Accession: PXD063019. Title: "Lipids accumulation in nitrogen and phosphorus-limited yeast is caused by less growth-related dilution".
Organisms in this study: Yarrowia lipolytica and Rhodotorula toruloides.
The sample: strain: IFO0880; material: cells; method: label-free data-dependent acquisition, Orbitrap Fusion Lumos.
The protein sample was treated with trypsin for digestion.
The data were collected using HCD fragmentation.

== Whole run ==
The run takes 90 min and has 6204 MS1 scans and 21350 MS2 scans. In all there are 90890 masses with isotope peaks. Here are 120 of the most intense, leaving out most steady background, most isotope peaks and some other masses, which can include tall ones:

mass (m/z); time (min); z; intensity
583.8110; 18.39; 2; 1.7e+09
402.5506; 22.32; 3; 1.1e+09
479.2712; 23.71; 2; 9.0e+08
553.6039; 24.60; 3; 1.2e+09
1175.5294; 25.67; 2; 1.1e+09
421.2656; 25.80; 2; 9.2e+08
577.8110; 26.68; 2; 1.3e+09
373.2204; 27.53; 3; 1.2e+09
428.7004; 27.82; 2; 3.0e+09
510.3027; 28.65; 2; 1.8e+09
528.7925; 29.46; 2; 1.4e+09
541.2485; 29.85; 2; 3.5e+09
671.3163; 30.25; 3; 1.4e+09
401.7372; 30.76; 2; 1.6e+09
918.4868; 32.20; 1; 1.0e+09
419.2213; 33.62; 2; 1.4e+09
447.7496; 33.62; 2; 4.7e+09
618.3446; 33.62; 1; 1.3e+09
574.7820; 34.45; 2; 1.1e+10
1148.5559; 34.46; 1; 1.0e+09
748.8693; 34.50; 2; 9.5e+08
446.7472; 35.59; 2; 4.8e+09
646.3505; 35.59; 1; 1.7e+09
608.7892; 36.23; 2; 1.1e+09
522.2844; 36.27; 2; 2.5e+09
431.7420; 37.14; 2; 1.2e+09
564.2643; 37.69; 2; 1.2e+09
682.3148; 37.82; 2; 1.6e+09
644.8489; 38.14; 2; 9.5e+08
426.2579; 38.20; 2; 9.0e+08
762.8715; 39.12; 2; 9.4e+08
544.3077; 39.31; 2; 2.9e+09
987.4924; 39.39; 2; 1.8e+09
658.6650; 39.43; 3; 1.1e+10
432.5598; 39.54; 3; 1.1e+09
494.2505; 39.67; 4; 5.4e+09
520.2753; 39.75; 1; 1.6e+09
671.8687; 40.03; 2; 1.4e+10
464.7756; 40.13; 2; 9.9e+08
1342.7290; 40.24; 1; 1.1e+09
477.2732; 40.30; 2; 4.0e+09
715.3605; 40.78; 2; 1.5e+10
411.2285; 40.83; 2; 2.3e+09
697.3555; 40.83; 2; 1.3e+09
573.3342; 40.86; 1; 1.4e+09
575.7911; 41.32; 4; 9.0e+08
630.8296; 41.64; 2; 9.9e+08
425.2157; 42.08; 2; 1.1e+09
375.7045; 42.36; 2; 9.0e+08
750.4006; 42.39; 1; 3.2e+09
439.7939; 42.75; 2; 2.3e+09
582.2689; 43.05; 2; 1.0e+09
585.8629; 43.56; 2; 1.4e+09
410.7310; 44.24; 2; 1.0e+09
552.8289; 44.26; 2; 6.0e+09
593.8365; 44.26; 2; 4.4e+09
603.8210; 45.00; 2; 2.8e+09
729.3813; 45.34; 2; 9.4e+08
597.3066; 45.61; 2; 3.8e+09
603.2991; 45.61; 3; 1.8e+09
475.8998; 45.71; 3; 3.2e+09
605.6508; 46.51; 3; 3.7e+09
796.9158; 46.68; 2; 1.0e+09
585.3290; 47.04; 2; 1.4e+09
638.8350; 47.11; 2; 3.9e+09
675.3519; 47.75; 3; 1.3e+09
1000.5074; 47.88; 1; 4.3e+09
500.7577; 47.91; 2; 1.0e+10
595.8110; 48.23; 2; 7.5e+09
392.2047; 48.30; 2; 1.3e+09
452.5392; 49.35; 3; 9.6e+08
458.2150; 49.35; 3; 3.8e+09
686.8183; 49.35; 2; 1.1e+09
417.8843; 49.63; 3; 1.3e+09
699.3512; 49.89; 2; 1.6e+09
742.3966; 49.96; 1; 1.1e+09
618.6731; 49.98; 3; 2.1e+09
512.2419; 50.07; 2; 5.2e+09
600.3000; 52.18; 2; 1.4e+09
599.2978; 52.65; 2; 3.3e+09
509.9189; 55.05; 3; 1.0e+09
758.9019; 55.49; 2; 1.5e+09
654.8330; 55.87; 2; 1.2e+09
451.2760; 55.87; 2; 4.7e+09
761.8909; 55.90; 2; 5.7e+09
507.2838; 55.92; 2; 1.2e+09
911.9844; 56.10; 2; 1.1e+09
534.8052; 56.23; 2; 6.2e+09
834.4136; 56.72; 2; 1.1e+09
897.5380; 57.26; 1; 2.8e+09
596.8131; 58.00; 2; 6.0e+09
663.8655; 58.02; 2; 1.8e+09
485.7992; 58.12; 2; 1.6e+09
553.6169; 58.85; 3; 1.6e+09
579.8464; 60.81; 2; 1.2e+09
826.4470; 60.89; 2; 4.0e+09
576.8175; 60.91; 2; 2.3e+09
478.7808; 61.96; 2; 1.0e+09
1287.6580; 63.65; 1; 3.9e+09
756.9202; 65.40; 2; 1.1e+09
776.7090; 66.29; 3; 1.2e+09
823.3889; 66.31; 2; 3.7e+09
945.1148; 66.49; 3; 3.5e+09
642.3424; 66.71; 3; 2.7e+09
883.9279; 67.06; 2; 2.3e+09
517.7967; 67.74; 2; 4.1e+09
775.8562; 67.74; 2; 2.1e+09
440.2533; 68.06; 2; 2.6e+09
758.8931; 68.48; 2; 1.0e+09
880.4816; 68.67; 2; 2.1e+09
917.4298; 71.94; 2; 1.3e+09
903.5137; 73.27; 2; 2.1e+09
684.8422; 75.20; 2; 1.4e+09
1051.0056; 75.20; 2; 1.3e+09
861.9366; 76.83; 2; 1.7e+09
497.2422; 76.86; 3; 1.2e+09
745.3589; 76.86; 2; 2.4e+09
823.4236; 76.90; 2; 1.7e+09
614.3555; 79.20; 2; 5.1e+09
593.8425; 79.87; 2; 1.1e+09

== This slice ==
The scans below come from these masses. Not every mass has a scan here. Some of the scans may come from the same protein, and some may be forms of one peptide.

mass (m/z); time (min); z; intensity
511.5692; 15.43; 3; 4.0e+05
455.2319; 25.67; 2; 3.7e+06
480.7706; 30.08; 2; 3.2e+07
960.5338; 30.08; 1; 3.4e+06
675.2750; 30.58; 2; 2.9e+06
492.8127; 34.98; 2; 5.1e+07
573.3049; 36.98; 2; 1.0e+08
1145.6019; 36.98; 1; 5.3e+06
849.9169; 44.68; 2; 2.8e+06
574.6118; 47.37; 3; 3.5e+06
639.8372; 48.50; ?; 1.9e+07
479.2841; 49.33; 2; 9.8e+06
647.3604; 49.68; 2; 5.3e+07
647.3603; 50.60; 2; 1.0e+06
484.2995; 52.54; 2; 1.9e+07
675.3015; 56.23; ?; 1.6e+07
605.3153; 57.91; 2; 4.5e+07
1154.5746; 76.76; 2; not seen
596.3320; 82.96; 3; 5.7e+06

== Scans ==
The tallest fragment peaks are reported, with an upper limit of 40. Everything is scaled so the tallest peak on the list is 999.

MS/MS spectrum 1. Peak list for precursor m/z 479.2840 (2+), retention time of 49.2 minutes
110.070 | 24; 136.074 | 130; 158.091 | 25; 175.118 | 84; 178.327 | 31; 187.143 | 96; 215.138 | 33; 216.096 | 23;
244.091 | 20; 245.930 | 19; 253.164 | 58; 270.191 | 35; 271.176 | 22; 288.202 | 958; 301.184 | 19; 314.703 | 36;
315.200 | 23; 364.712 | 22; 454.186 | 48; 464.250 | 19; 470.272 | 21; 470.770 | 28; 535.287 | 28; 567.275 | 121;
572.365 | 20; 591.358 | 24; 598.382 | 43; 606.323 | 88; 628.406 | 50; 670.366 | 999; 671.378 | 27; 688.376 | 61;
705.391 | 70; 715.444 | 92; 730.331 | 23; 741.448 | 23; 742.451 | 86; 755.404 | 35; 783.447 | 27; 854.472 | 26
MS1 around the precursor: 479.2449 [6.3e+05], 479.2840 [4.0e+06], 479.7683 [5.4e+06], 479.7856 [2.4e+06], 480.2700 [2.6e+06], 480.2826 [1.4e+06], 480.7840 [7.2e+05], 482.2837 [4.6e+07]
Annotated peaks: none made
Interpretation: no confident match

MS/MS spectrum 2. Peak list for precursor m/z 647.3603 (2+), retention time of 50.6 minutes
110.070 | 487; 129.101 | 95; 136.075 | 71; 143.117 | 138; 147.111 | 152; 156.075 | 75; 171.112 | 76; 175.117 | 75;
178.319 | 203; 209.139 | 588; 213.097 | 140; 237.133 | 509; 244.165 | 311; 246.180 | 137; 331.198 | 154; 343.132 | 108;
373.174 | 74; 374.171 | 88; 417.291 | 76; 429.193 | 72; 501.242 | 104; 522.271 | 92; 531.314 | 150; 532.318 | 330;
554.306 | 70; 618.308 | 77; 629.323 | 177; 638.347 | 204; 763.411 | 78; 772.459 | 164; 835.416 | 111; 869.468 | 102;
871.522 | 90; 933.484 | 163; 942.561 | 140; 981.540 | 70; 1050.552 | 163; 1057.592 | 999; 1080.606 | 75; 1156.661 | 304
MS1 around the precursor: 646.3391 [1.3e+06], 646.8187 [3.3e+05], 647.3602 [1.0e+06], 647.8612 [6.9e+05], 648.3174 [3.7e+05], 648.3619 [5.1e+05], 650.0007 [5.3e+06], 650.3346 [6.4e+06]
Annotated peaks:
m/z 147.111: y1 +K
m/z 244.165: y2 +P
m/z 331.198: y3 +S
m/z 531.314: y5 +SL
m/z 772.459: y7 +LQ
m/z 871.522: y8 +V
m/z 942.561: y9 +A
m/z 1057.592: y10 +D
m/z 1156.661: y11 +V
m/z 237.133: b2 +HV
m/z 522.271: b5 +DAV
m/z 763.411: b7 +LQ
m/z 1050.552: b10 +SLS
m/z 129.101: y1-18
m/z 209.139: a2
m/z 638.347: p-18^2
m/z 143.117: AV-28 internal
m/z 171.112: AV internal
m/z 110.070: imm H
Interpretation: HVDAVLQSLSPK (0.99)
Source protein: BY PROTMAP: gi|472586778|gb|EMS24297.1| U3 small nucleolar RNA-associated protein 13 [Rhodosporidium toruloides NP11] gi|647398191|emb|CDR41850.1| RHTO0S06e07074g1_1 [Rhodosporidium toruloides] (FGENESH: predicted gene_3.463, A0A0K3CG26)

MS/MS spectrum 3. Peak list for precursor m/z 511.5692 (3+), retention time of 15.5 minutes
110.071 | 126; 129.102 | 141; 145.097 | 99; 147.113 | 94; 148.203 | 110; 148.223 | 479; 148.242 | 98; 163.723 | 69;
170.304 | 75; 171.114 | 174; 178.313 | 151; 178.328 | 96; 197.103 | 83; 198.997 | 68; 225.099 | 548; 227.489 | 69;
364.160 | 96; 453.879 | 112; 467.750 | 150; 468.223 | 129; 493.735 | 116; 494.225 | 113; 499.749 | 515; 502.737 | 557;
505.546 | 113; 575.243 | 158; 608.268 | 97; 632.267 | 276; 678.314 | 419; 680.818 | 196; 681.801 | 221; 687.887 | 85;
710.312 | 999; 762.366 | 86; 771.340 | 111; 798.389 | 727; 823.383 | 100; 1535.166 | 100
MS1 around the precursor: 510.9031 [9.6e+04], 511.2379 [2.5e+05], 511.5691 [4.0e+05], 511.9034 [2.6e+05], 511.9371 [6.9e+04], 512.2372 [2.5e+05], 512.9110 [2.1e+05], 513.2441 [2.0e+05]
Annotated peaks:
m/z 147.113: y1 +K
m/z 608.268: y5
m/z 499.749: y8^2 +PHR
m/z 575.243: y9^2 +C[Trioxidation]
m/z 681.801: y11^2 +VN
m/z 710.312: y12^2 +G
m/z 171.114: b2 +IG
m/z 632.267: b6
m/z 129.102: y1-18
m/z 467.750: y8-64^2
m/z 678.314: y12-64^2
m/z 110.071: imm H
Interpretation: IGVNC[Trioxidation]PHRM[Oxidation]ENAK (0.40) / IGVNC[Trioxidation]P[Oxidation]HRMENAK (0.40)
The site of the modification is ambiguous.
Source protein: CCT-beta (AAT19DRAFT_8410, A0A2T0AH70), if the peptide is right

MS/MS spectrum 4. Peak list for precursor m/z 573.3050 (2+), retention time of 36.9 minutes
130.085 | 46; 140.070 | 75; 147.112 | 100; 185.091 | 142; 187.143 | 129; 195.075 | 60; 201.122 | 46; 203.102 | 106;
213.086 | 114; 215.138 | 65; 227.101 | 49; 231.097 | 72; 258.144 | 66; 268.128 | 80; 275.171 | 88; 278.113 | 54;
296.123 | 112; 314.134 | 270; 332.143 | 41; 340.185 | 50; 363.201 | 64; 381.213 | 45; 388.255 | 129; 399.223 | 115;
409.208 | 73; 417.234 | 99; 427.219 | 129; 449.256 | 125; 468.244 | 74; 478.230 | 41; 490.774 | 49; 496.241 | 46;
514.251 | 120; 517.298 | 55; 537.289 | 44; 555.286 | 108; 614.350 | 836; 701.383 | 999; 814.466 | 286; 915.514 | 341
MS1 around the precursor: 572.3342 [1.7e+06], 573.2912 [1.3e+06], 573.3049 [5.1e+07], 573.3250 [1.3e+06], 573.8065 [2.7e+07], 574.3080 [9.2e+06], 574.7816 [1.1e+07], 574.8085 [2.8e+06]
Annotated peaks:
m/z 147.112: y1 +K
m/z 275.171: y2 +Q
m/z 388.255: y3 +L
m/z 517.298: y4 +E
m/z 614.350: y5 +P
m/z 701.383: y6 +S
m/z 814.466: y7 +L
m/z 915.514: y8 +T
m/z 231.097: b2 +ET
m/z 332.143: b3 +T
m/z 130.085: y1-17
m/z 258.144: y2-17
m/z 399.223: y7-17^2
m/z 449.256: y8-18^2
m/z 213.086: b2-18
m/z 314.134: b3-18
m/z 427.219: b4-18
m/z 514.251: b5-18
m/z 203.102: a2
m/z 185.091: SP internal
m/z 187.143: TL-28 internal
m/z 201.122: LS internal
m/z 215.138: TL internal
m/z 227.101: PE internal
m/z 340.185: PEL internal
m/z 468.244: PELQ internal
Interpretation: ETTLSPELQK (0.99)
Source protein: P-loop containing nucleoside triphosphate hydrolase protein (FGENESH: predicted gene_2.154, A0A0K3C5Z9)

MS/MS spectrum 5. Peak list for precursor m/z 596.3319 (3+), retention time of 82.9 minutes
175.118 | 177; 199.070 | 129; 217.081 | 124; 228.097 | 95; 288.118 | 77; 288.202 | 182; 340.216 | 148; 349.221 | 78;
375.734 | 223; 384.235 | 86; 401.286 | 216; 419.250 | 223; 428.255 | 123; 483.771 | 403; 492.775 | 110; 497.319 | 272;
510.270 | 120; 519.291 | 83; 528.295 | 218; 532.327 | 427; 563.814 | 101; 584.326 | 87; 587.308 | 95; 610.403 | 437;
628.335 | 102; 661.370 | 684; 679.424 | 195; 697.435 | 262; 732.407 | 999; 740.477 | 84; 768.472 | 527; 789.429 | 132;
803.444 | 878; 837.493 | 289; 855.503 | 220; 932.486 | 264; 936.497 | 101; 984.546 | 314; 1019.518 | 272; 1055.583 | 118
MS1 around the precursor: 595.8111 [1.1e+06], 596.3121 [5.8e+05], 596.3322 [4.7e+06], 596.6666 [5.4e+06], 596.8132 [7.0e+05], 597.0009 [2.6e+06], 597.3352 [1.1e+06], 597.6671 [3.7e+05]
Annotated peaks:
m/z 175.118: y1 +R
m/z 288.202: y2 +L
m/z 401.286: y3 +I
m/z 532.327: y4 +M
m/z 661.370: y5 +E
m/z 732.407: y6 +A
m/z 803.444: y7 +A
m/z 932.486: y8 +E
m/z 1019.518: y9 +S
m/z 384.235: b3 +RQV
m/z 497.319: b4 +I
m/z 610.403: b5 +L
m/z 697.435: b6 +S
m/z 349.221: b6^2
m/z 768.472: b7 +A
m/z 855.503: b8 +S
m/z 428.255: b8^2
m/z 984.546: b9 +E
m/z 492.775: b9^2
m/z 1055.583: b10 +A
m/z 528.295: b10^2
m/z 563.814: b11^2 +A
m/z 628.335: b12^2 +E
m/z 679.424: b6-18
m/z 340.216: b6-18^2
m/z 375.734: b7-18^2
m/z 837.493: b8-18
m/z 419.250: b8-18^2
m/z 483.771: b9-18^2
m/z 519.291: b10-18^2
m/z 740.477: a7
m/z 199.070: SE-18 internal
m/z 217.081: SE internal
m/z 288.118: ASE internal
Interpretation: RQVILSASEAAEMILR (0.99)
Source protein: CCT-beta (AAT19DRAFT_8410, A0A2T0AH70)

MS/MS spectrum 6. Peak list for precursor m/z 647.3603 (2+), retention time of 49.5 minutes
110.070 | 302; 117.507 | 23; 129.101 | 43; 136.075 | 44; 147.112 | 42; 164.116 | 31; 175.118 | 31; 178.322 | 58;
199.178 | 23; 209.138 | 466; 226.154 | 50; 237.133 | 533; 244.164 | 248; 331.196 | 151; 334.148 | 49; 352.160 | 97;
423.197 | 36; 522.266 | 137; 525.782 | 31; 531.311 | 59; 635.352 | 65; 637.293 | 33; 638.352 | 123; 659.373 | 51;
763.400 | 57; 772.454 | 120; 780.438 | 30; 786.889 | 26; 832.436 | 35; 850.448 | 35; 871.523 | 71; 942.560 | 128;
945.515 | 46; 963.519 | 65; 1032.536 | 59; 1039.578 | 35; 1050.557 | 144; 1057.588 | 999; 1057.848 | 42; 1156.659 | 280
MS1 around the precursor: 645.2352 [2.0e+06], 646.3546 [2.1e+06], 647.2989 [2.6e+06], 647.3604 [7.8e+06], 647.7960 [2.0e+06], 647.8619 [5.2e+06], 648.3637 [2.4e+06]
The same precursor as scan 2. The peaks in common include scan 2's y2, y3, y5, y7, y8, y9, y10 and y11.
Annotated peaks:
m/z 147.112: y1 +K
m/z 244.164: y2 +P
m/z 331.196: y3 +S
m/z 531.311: y5 +SL
m/z 659.373: y6 +Q
m/z 772.454: y7 +L
m/z 871.523: y8 +V
m/z 942.560: y9 +A
m/z 1057.588: y10 +D
m/z 1156.659: y11 +V
m/z 237.133: b2 +HV
m/z 352.160: b3 +D
m/z 423.197: b4 +A
m/z 522.266: b5 +V
m/z 635.352: b6 +L
m/z 763.400: b7 +Q
m/z 850.448: b8 +S
m/z 963.519: b9 +L
m/z 1050.557: b10 +S
m/z 525.782: b10^2
m/z 129.101: y1-18
m/z 226.154: y2-18
m/z 1039.578: y10-18
m/z 334.148: b3-18
m/z 832.436: b8-18
m/z 945.515: b9-18
m/z 1032.536: b10-18
m/z 209.138: a2
m/z 638.352: p-18^2
m/z 110.070: imm H
Interpretation: HVDAVLQSLSPK (0.99)
Source protein: BY PROTMAP: gi|472586778|gb|EMS24297.1| U3 small nucleolar RNA-associated protein 13 [Rhodosporidium toruloides NP11] gi|647398191|emb|CDR41850.1| RHTO0S06e07074g1_1 [Rhodosporidium toruloides] (FGENESH: predicted gene_3.463, A0A0K3CG26)

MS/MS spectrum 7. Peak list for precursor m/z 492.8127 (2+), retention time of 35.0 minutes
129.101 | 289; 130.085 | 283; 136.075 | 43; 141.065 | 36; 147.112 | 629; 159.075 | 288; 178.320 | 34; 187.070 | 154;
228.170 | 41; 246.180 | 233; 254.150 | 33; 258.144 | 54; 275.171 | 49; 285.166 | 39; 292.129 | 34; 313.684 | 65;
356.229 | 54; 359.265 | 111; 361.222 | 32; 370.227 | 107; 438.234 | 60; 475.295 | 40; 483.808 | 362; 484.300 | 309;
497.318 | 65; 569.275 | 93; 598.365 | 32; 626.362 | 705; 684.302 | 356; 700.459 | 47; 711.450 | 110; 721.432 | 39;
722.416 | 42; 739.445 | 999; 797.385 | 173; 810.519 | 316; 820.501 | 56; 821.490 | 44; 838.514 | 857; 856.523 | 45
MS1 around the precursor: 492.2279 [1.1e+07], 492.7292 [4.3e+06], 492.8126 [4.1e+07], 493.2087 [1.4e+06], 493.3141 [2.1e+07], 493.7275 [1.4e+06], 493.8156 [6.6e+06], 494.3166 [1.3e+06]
Annotated peaks:
m/z 147.112: y1 +K
m/z 246.180: y2 +V
m/z 359.265: y3 +L
m/z 700.459: y6 +IVE
m/z 285.166: b2 +QR
m/z 497.318: b4 +IV
m/z 626.362: b5 +E
m/z 313.684: b5^2
m/z 739.445: b6 +L
m/z 370.227: b6^2
m/z 838.514: b7 +V
m/z 129.101: y1-18
m/z 130.085: y1-17
m/z 228.170: y2-18
m/z 721.432: b6-18
m/z 722.416: b6-17
m/z 361.222: b6-18^2
m/z 820.501: b7-18
m/z 821.490: b7-17
m/z 598.365: a5
m/z 711.450: a6
m/z 810.519: a7
m/z 483.808: p-18^2
m/z 484.300: p-17^2
Interpretation: QRIVELVK (0.99)
Source protein: RHTO0S04e09758g1_1 (RHTO0S_04e09758g, A0A061AQ89)
Looks chimeric with: DAIDMYQK [z=2] - b2 187.070, y2 275.171, y3 438.234, y4 569.275, y5 684.302, y6 797.385

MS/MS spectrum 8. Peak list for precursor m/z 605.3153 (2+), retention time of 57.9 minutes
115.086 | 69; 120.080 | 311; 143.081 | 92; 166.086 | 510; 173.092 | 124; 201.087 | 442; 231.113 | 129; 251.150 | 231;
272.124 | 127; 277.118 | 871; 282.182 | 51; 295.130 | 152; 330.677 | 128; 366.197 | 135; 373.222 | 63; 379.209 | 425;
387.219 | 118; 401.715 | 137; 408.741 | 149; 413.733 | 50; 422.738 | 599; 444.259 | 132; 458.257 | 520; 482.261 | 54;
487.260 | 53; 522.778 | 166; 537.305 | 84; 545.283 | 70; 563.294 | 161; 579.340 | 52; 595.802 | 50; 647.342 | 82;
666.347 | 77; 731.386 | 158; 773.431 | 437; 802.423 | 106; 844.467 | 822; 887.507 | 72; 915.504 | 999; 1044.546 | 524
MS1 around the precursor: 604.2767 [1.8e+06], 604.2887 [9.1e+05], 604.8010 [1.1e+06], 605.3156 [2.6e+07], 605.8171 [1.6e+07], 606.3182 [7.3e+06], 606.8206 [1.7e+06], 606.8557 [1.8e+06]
Annotated peaks:
m/z 166.086: y1 +F
m/z 295.130: y2 +E
m/z 647.342: y6
m/z 251.150: b2 +IH
m/z 379.209: b3 +Q
m/z 563.294: b5 +PS
m/z 330.677: b6^2 +P
m/z 773.431: b7 +L
m/z 387.219: b7^2
m/z 844.467: b8 +A
m/z 422.738: b8^2
m/z 915.504: b9 +A
m/z 458.257: b9^2
m/z 1044.546: b10 +E
m/z 522.778: b10^2
m/z 277.118: y2-18
m/z 545.283: b5-18
m/z 413.733: b8-18^2
m/z 887.507: a9
m/z 115.086: AA-28 internal
m/z 143.081: AA internal
m/z 173.092: AE-28 internal
m/z 201.087: AE internal
m/z 272.124: AAE internal
m/z 282.182: PLA internal
m/z 482.261: PLAAE internal
m/z 537.305: PSPLAA internal
m/z 120.080: imm F
Interpretation: IHQPSPLAAEF (0.99)
Source protein: GTP cyclohydrolase 1 (RHTO0S_05e09054g, A0A061AUS6)

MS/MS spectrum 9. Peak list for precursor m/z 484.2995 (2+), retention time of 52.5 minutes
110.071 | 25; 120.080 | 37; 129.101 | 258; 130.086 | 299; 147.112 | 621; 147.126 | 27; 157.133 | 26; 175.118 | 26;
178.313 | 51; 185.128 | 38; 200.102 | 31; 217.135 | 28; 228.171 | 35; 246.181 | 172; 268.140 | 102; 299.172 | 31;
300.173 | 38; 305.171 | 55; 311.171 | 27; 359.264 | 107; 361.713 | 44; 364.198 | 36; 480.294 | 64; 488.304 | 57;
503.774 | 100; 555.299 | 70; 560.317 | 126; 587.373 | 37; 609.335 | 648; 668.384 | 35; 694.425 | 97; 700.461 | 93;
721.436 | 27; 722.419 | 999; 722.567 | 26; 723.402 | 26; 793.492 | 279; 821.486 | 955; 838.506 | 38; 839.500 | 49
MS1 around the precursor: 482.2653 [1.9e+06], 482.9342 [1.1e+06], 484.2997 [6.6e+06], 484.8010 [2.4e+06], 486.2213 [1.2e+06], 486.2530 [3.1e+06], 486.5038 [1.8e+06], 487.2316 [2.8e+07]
Relative to scan 7, the neutral mass is about 17.03 Da lighter. The peaks in common include that scan's y1, y2, y3 and y6. Shifted by that mass, divided by the ion's charge: scan 7's b2 to 268.140, b4 to 480.294, b5 to 609.335, b5^2 to 305.171, b6 to 722.419.
Annotated peaks:
m/z 147.112: y1 +K
m/z 246.181: y2 +V
m/z 359.264: y3 +L
m/z 488.304: y4 +E
m/z 587.373: y5 +V
m/z 700.461: y6 +I
m/z 268.140: b2 +[Gln->pyro-Glu]-QR
m/z 480.294: b4 +IV
m/z 609.335: b5 +E
m/z 305.171: b5^2
m/z 722.419: b6 +L
m/z 361.713: b6^2
m/z 821.486: b7 +V
m/z 129.101: y1-18
m/z 130.086: y1-17
m/z 228.171: y2-18
m/z 364.198: b3-17
m/z 694.425: a6
m/z 793.492: a7
Interpretation: [Gln->pyro-Glu]-QRIVELVK (0.99)
Source protein: RHTO0S04e09758g1_1 (RHTO0S_04e09758g, A0A061AQ89)

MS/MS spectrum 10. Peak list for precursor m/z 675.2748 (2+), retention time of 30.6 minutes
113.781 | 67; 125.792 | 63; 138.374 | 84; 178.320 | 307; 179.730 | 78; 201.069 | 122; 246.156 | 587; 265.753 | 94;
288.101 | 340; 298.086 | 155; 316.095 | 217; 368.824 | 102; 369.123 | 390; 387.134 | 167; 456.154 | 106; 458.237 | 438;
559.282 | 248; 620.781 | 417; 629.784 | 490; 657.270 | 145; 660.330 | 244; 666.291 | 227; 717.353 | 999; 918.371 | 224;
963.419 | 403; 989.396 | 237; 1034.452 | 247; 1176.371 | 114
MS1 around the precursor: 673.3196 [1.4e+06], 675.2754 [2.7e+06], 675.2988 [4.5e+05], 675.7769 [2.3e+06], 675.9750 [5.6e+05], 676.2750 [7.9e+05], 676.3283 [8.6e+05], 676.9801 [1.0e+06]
Annotated peaks:
m/z 963.419: y8
m/z 1034.452: y9 +A
m/z 316.095: b2 +SC[Nethylmaleimide]
m/z 387.134: b3 +A
m/z 989.396: b8
m/z 298.086: b2-18
m/z 369.123: b3-18
m/z 288.101: a2
Interpretation: SC[Nethylmaleimide]AGEMEREVN (0.65)
Source protein: FGENESH: predicted gene_1.120 protein (FGENESH: predicted gene_1.120, A0A0K3C3V7), if the peptide is right

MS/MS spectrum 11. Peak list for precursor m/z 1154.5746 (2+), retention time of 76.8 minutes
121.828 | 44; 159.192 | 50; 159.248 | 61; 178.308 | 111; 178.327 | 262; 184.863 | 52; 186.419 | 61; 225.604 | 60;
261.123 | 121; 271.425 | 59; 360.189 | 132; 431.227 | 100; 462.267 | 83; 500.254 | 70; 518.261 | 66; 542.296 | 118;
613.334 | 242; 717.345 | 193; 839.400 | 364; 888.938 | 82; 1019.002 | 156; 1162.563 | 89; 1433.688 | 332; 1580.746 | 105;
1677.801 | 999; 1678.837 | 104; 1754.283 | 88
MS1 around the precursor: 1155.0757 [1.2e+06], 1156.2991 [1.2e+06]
Annotated peaks:
m/z 462.267: y4
m/z 1162.563: y12
m/z 1433.688: y15 +PSS
m/z 717.345: y15^2
m/z 1580.746: y16 +F
m/z 1677.801: y17 +P
m/z 839.400: y17^2
m/z 888.938: y18^2 +V
m/z 1019.002: y20^2 +PY
m/z 613.334: b6-18
m/z 261.123: PY internal
m/z 360.189: PYV internal
Interpretation: ASLPYVPFPSSPSAATSADSLSR (0.90)
Source protein: FGENESH: predicted gene_1.120 protein (FGENESH: predicted gene_1.120, A0A0K3C3V7)

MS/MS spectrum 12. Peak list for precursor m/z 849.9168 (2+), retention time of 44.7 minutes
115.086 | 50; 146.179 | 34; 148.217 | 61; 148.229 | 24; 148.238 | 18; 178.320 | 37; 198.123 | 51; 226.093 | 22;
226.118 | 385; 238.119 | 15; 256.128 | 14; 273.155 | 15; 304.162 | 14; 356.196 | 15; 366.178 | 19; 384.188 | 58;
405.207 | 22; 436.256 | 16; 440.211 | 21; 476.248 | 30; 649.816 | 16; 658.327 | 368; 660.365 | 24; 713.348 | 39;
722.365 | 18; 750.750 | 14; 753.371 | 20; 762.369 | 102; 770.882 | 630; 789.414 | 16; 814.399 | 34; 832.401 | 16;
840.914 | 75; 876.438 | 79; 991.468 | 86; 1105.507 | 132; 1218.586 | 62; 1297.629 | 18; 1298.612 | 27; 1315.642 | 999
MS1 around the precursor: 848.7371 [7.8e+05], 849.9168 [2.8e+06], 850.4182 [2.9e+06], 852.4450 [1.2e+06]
Annotated peaks:
m/z 304.162: y2 +ER
m/z 405.207: y3 +T
m/z 476.248: y4 +A
m/z 660.365: y6 +AL
m/z 789.414: y7 +E
m/z 876.438: y8 +S
m/z 991.468: y9 +D
m/z 1105.507: y10 +N
m/z 1218.586: y11 +L
m/z 1315.642: y12 +P
m/z 658.327: y12^2
m/z 722.365: y13^2 +Q
m/z 770.882: y14^2 +P
m/z 814.399: y15^2 +S
m/z 256.128: b3 +ASP
m/z 384.188: b4 +Q
m/z 1297.629: y12-18
m/z 1298.612: y12-17
m/z 649.816: y12-17^2
m/z 713.348: y13-18^2
m/z 762.369: y14-17^2
m/z 238.119: b3-18
m/z 366.178: b4-18
m/z 840.914: p-18^2
m/z 198.123: PQ-28 internal
m/z 226.118: PQ internal
m/z 436.256: PQPL internal
m/z 440.211: PLND internal
Interpretation: ASPQPLNDSEALATER (0.99)
Source protein: FGENESH: predicted gene_1.120 protein (FGENESH: predicted gene_1.120, A0A0K3C3V7)

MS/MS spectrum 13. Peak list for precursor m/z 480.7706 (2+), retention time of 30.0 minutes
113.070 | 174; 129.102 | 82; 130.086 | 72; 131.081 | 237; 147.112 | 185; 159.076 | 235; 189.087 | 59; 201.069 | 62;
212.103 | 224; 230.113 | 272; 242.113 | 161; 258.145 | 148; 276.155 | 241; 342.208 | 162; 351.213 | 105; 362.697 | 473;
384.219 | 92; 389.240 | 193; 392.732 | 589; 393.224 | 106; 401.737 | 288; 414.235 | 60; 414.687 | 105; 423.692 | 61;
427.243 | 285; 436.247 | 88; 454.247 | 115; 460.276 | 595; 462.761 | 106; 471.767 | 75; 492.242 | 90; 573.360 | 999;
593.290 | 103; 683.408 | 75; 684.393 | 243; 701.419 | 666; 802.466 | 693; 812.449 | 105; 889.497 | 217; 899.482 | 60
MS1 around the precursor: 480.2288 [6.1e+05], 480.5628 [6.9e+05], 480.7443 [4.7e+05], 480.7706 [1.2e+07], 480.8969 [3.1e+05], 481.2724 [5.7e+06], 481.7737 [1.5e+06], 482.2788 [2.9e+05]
Annotated peaks:
m/z 147.112: y1 +K
m/z 276.155: y2 +E
m/z 389.240: y3 +I
m/z 460.276: y4 +A
m/z 573.360: y5 +I
m/z 701.419: y6 +Q
m/z 351.213: y6^2
m/z 802.466: y7 +T
m/z 401.737: y7^2
m/z 889.497: y8 +S
m/z 159.076: b2 +AS
m/z 129.102: y1-18
m/z 130.086: y1-17
m/z 258.145: y2-18
m/z 683.408: y6-18
m/z 684.393: y6-17
m/z 342.208: y6-18^2
m/z 392.732: y7-18^2
m/z 393.224: y7-17^2
m/z 436.247: y8-18^2
m/z 242.113: b3-18
m/z 131.081: a2
m/z 471.767: p-18^2
m/z 189.087: ST internal
m/z 212.103: TQ-18 internal
m/z 230.113: TQ internal
m/z 414.235: TQIA internal
Interpretation: ASTQIAIEK (0.99)
Source protein: RHTO0S04e09758g1_1 (RHTO0S_04e09758g, A0A061AQ89)

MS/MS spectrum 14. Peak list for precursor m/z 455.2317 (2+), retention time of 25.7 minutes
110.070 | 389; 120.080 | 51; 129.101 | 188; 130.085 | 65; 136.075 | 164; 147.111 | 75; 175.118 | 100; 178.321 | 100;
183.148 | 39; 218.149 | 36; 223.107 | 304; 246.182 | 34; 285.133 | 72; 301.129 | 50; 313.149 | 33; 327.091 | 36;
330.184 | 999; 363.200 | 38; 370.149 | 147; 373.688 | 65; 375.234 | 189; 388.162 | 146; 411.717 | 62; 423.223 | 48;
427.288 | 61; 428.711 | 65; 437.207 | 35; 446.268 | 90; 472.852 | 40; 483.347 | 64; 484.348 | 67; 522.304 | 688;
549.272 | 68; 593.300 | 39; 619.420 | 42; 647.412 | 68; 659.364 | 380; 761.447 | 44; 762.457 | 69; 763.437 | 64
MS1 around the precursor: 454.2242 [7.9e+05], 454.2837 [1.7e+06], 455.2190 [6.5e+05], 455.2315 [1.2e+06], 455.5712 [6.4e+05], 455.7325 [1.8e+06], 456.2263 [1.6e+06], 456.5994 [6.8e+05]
Annotated peaks:
m/z 175.118: y1 +R
m/z 375.234: y3 +VT
m/z 522.304: y4 +F
m/z 659.364: y5 +H
m/z 330.184: y5^2
m/z 411.717: y6^2 +Y
m/z 388.162: b3 +SYH
m/z 370.149: b3-18
m/z 223.107: a2
m/z 285.133: HF internal
m/z 301.129: YH internal
m/z 110.070: imm H
m/z 120.080: imm F
m/z 136.075: imm Y
Interpretation: SYHFVTR (0.99)
Source protein: Guanylate kinase (FGENESH: predicted gene_16.160, A0A0K3CQM3)

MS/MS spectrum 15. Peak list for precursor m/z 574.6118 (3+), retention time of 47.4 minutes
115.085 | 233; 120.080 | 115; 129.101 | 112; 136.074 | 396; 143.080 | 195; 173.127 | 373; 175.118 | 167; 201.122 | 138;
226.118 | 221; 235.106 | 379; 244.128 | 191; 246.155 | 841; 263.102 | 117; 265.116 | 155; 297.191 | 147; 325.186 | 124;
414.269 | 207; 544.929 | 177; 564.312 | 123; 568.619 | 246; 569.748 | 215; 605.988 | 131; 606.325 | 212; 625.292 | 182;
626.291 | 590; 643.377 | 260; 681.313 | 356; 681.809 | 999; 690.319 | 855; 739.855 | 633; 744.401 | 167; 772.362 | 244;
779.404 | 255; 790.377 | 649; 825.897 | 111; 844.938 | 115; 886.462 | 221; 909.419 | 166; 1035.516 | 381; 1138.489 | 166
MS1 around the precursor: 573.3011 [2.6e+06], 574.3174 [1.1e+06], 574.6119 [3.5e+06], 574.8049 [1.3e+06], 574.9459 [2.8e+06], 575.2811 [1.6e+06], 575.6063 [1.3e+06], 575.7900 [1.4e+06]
Annotated peaks:
m/z 175.118: y1 +R
m/z 246.155: y2 +A
m/z 625.292: y5 +YTD
m/z 772.362: y6 +F
m/z 909.419: y7 +H
m/z 1138.489: y9 +N[Deamidated]N
m/z 569.748: y9^2
m/z 626.291: y10^2 +L
m/z 690.319: y11^2 +Q
m/z 739.855: y12^2 +V
m/z 790.377: y13^2 +T
m/z 825.897: y14^2 +A
m/z 143.080: b2 +AA
m/z 244.128: b3 +T
m/z 681.313: y11-18^2
m/z 681.809: y11-17^2
m/z 226.118: b3-18
m/z 325.186: b4-18
m/z 115.085: a2
m/z 173.127: TV-28 internal
m/z 201.122: TV internal
m/z 265.116: YT internal
m/z 120.080: imm F
m/z 136.074: imm Y
Interpretation: AATVQLN[Deamidated]NHFYTDAR (0.50) / AATVQLNN[Deamidated]HFYTDAR (0.45)
The site of the modification is ambiguous.
Source protein: RHTO0S04e09758g1_1 (RHTO0S_04e09758g, A0A061AQ89)

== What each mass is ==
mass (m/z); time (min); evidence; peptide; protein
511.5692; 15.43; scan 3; IGVNC[Trioxidation]PHRM[Oxidation]ENAK (only a guess); CCT-beta (A0A2T0AH70), if the peptide is right
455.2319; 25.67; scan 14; SYHFVTR; Guanylate kinase (A0A0K3CQM3)
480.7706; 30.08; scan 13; ASTQIAIEK; RHTO0S04e09758g1_1 (A0A061AQ89)
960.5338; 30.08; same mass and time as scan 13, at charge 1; ASTQIAIEK; RHTO0S04e09758g1_1 (A0A061AQ89)
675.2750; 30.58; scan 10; SC[Nethylmaleimide]AGEMEREVN (uncertain); FGENESH: predicted gene_1.120 protein (A0A0K3C3V7), if the peptide is right
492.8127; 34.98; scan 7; QRIVELVK; RHTO0S04e09758g1_1 (A0A061AQ89)
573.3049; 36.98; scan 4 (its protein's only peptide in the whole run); ETTLSPELQK; P-loop containing nucleoside triphosphate hydrolase protein (A0A0K3C5Z9) (rests on one peptide)
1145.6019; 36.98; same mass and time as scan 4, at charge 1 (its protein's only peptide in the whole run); ETTLSPELQK; P-loop containing nucleoside triphosphate hydrolase protein (A0A0K3C5Z9) (rests on one peptide)
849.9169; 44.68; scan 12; ASPQPLNDSEALATER; FGENESH: predicted gene_1.120 protein (A0A0K3C3V7)
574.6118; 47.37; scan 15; AATVQLN[Deamidated]NHFYTDAR (site uncertain); RHTO0S04e09758g1_1 (A0A061AQ89)
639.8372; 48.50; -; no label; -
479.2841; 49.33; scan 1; no label; -
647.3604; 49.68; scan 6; HVDAVLQSLSPK; BY PROTMAP: gi|472586778|gb|EMS24297.1| U3 small nucleolar RNA-associated protein 13 [Rhodosporidium toruloides NP11] gi|647398191|emb|CDR41850.1| RHTO0S06e07074g1_1 [Rhodosporidium toruloides] (A0A0K3CG26)
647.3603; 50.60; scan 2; HVDAVLQSLSPK; BY PROTMAP: gi|472586778|gb|EMS24297.1| U3 small nucleolar RNA-associated protein 13 [Rhodosporidium toruloides NP11] gi|647398191|emb|CDR41850.1| RHTO0S06e07074g1_1 [Rhodosporidium toruloides] (A0A0K3CG26)
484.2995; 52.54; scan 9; [Gln->pyro-Glu]-QRIVELVK; RHTO0S04e09758g1_1 (A0A061AQ89)
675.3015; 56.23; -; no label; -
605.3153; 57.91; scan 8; IHQPSPLAAEF; GTP cyclohydrolase 1 (A0A061AUS6)
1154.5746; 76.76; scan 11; ASLPYVPFPSSPSAATSADSLSR; FGENESH: predicted gene_1.120 protein (A0A0K3C3V7)
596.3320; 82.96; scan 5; RQVILSASEAAEMILR; CCT-beta (A0A2T0AH70)

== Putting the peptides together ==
- Scans 7, 9, 13 and 15: 3 peptides of RHTO0S04e09758g1_1 (RHTO0S_04e09758g, A0A061AQ89). These scans cover residues 27-41, 665-673 and 1069-1076 of its 1096 residues.
- Scans 11 and 12: 2 peptides of FGENESH: predicted gene_1.120 protein (FGENESH: predicted gene_1.120, A0A0K3C3V7). These scans cover residues 380-402 and 530-545 of its 1387 residues. Scan 10 may belong here too.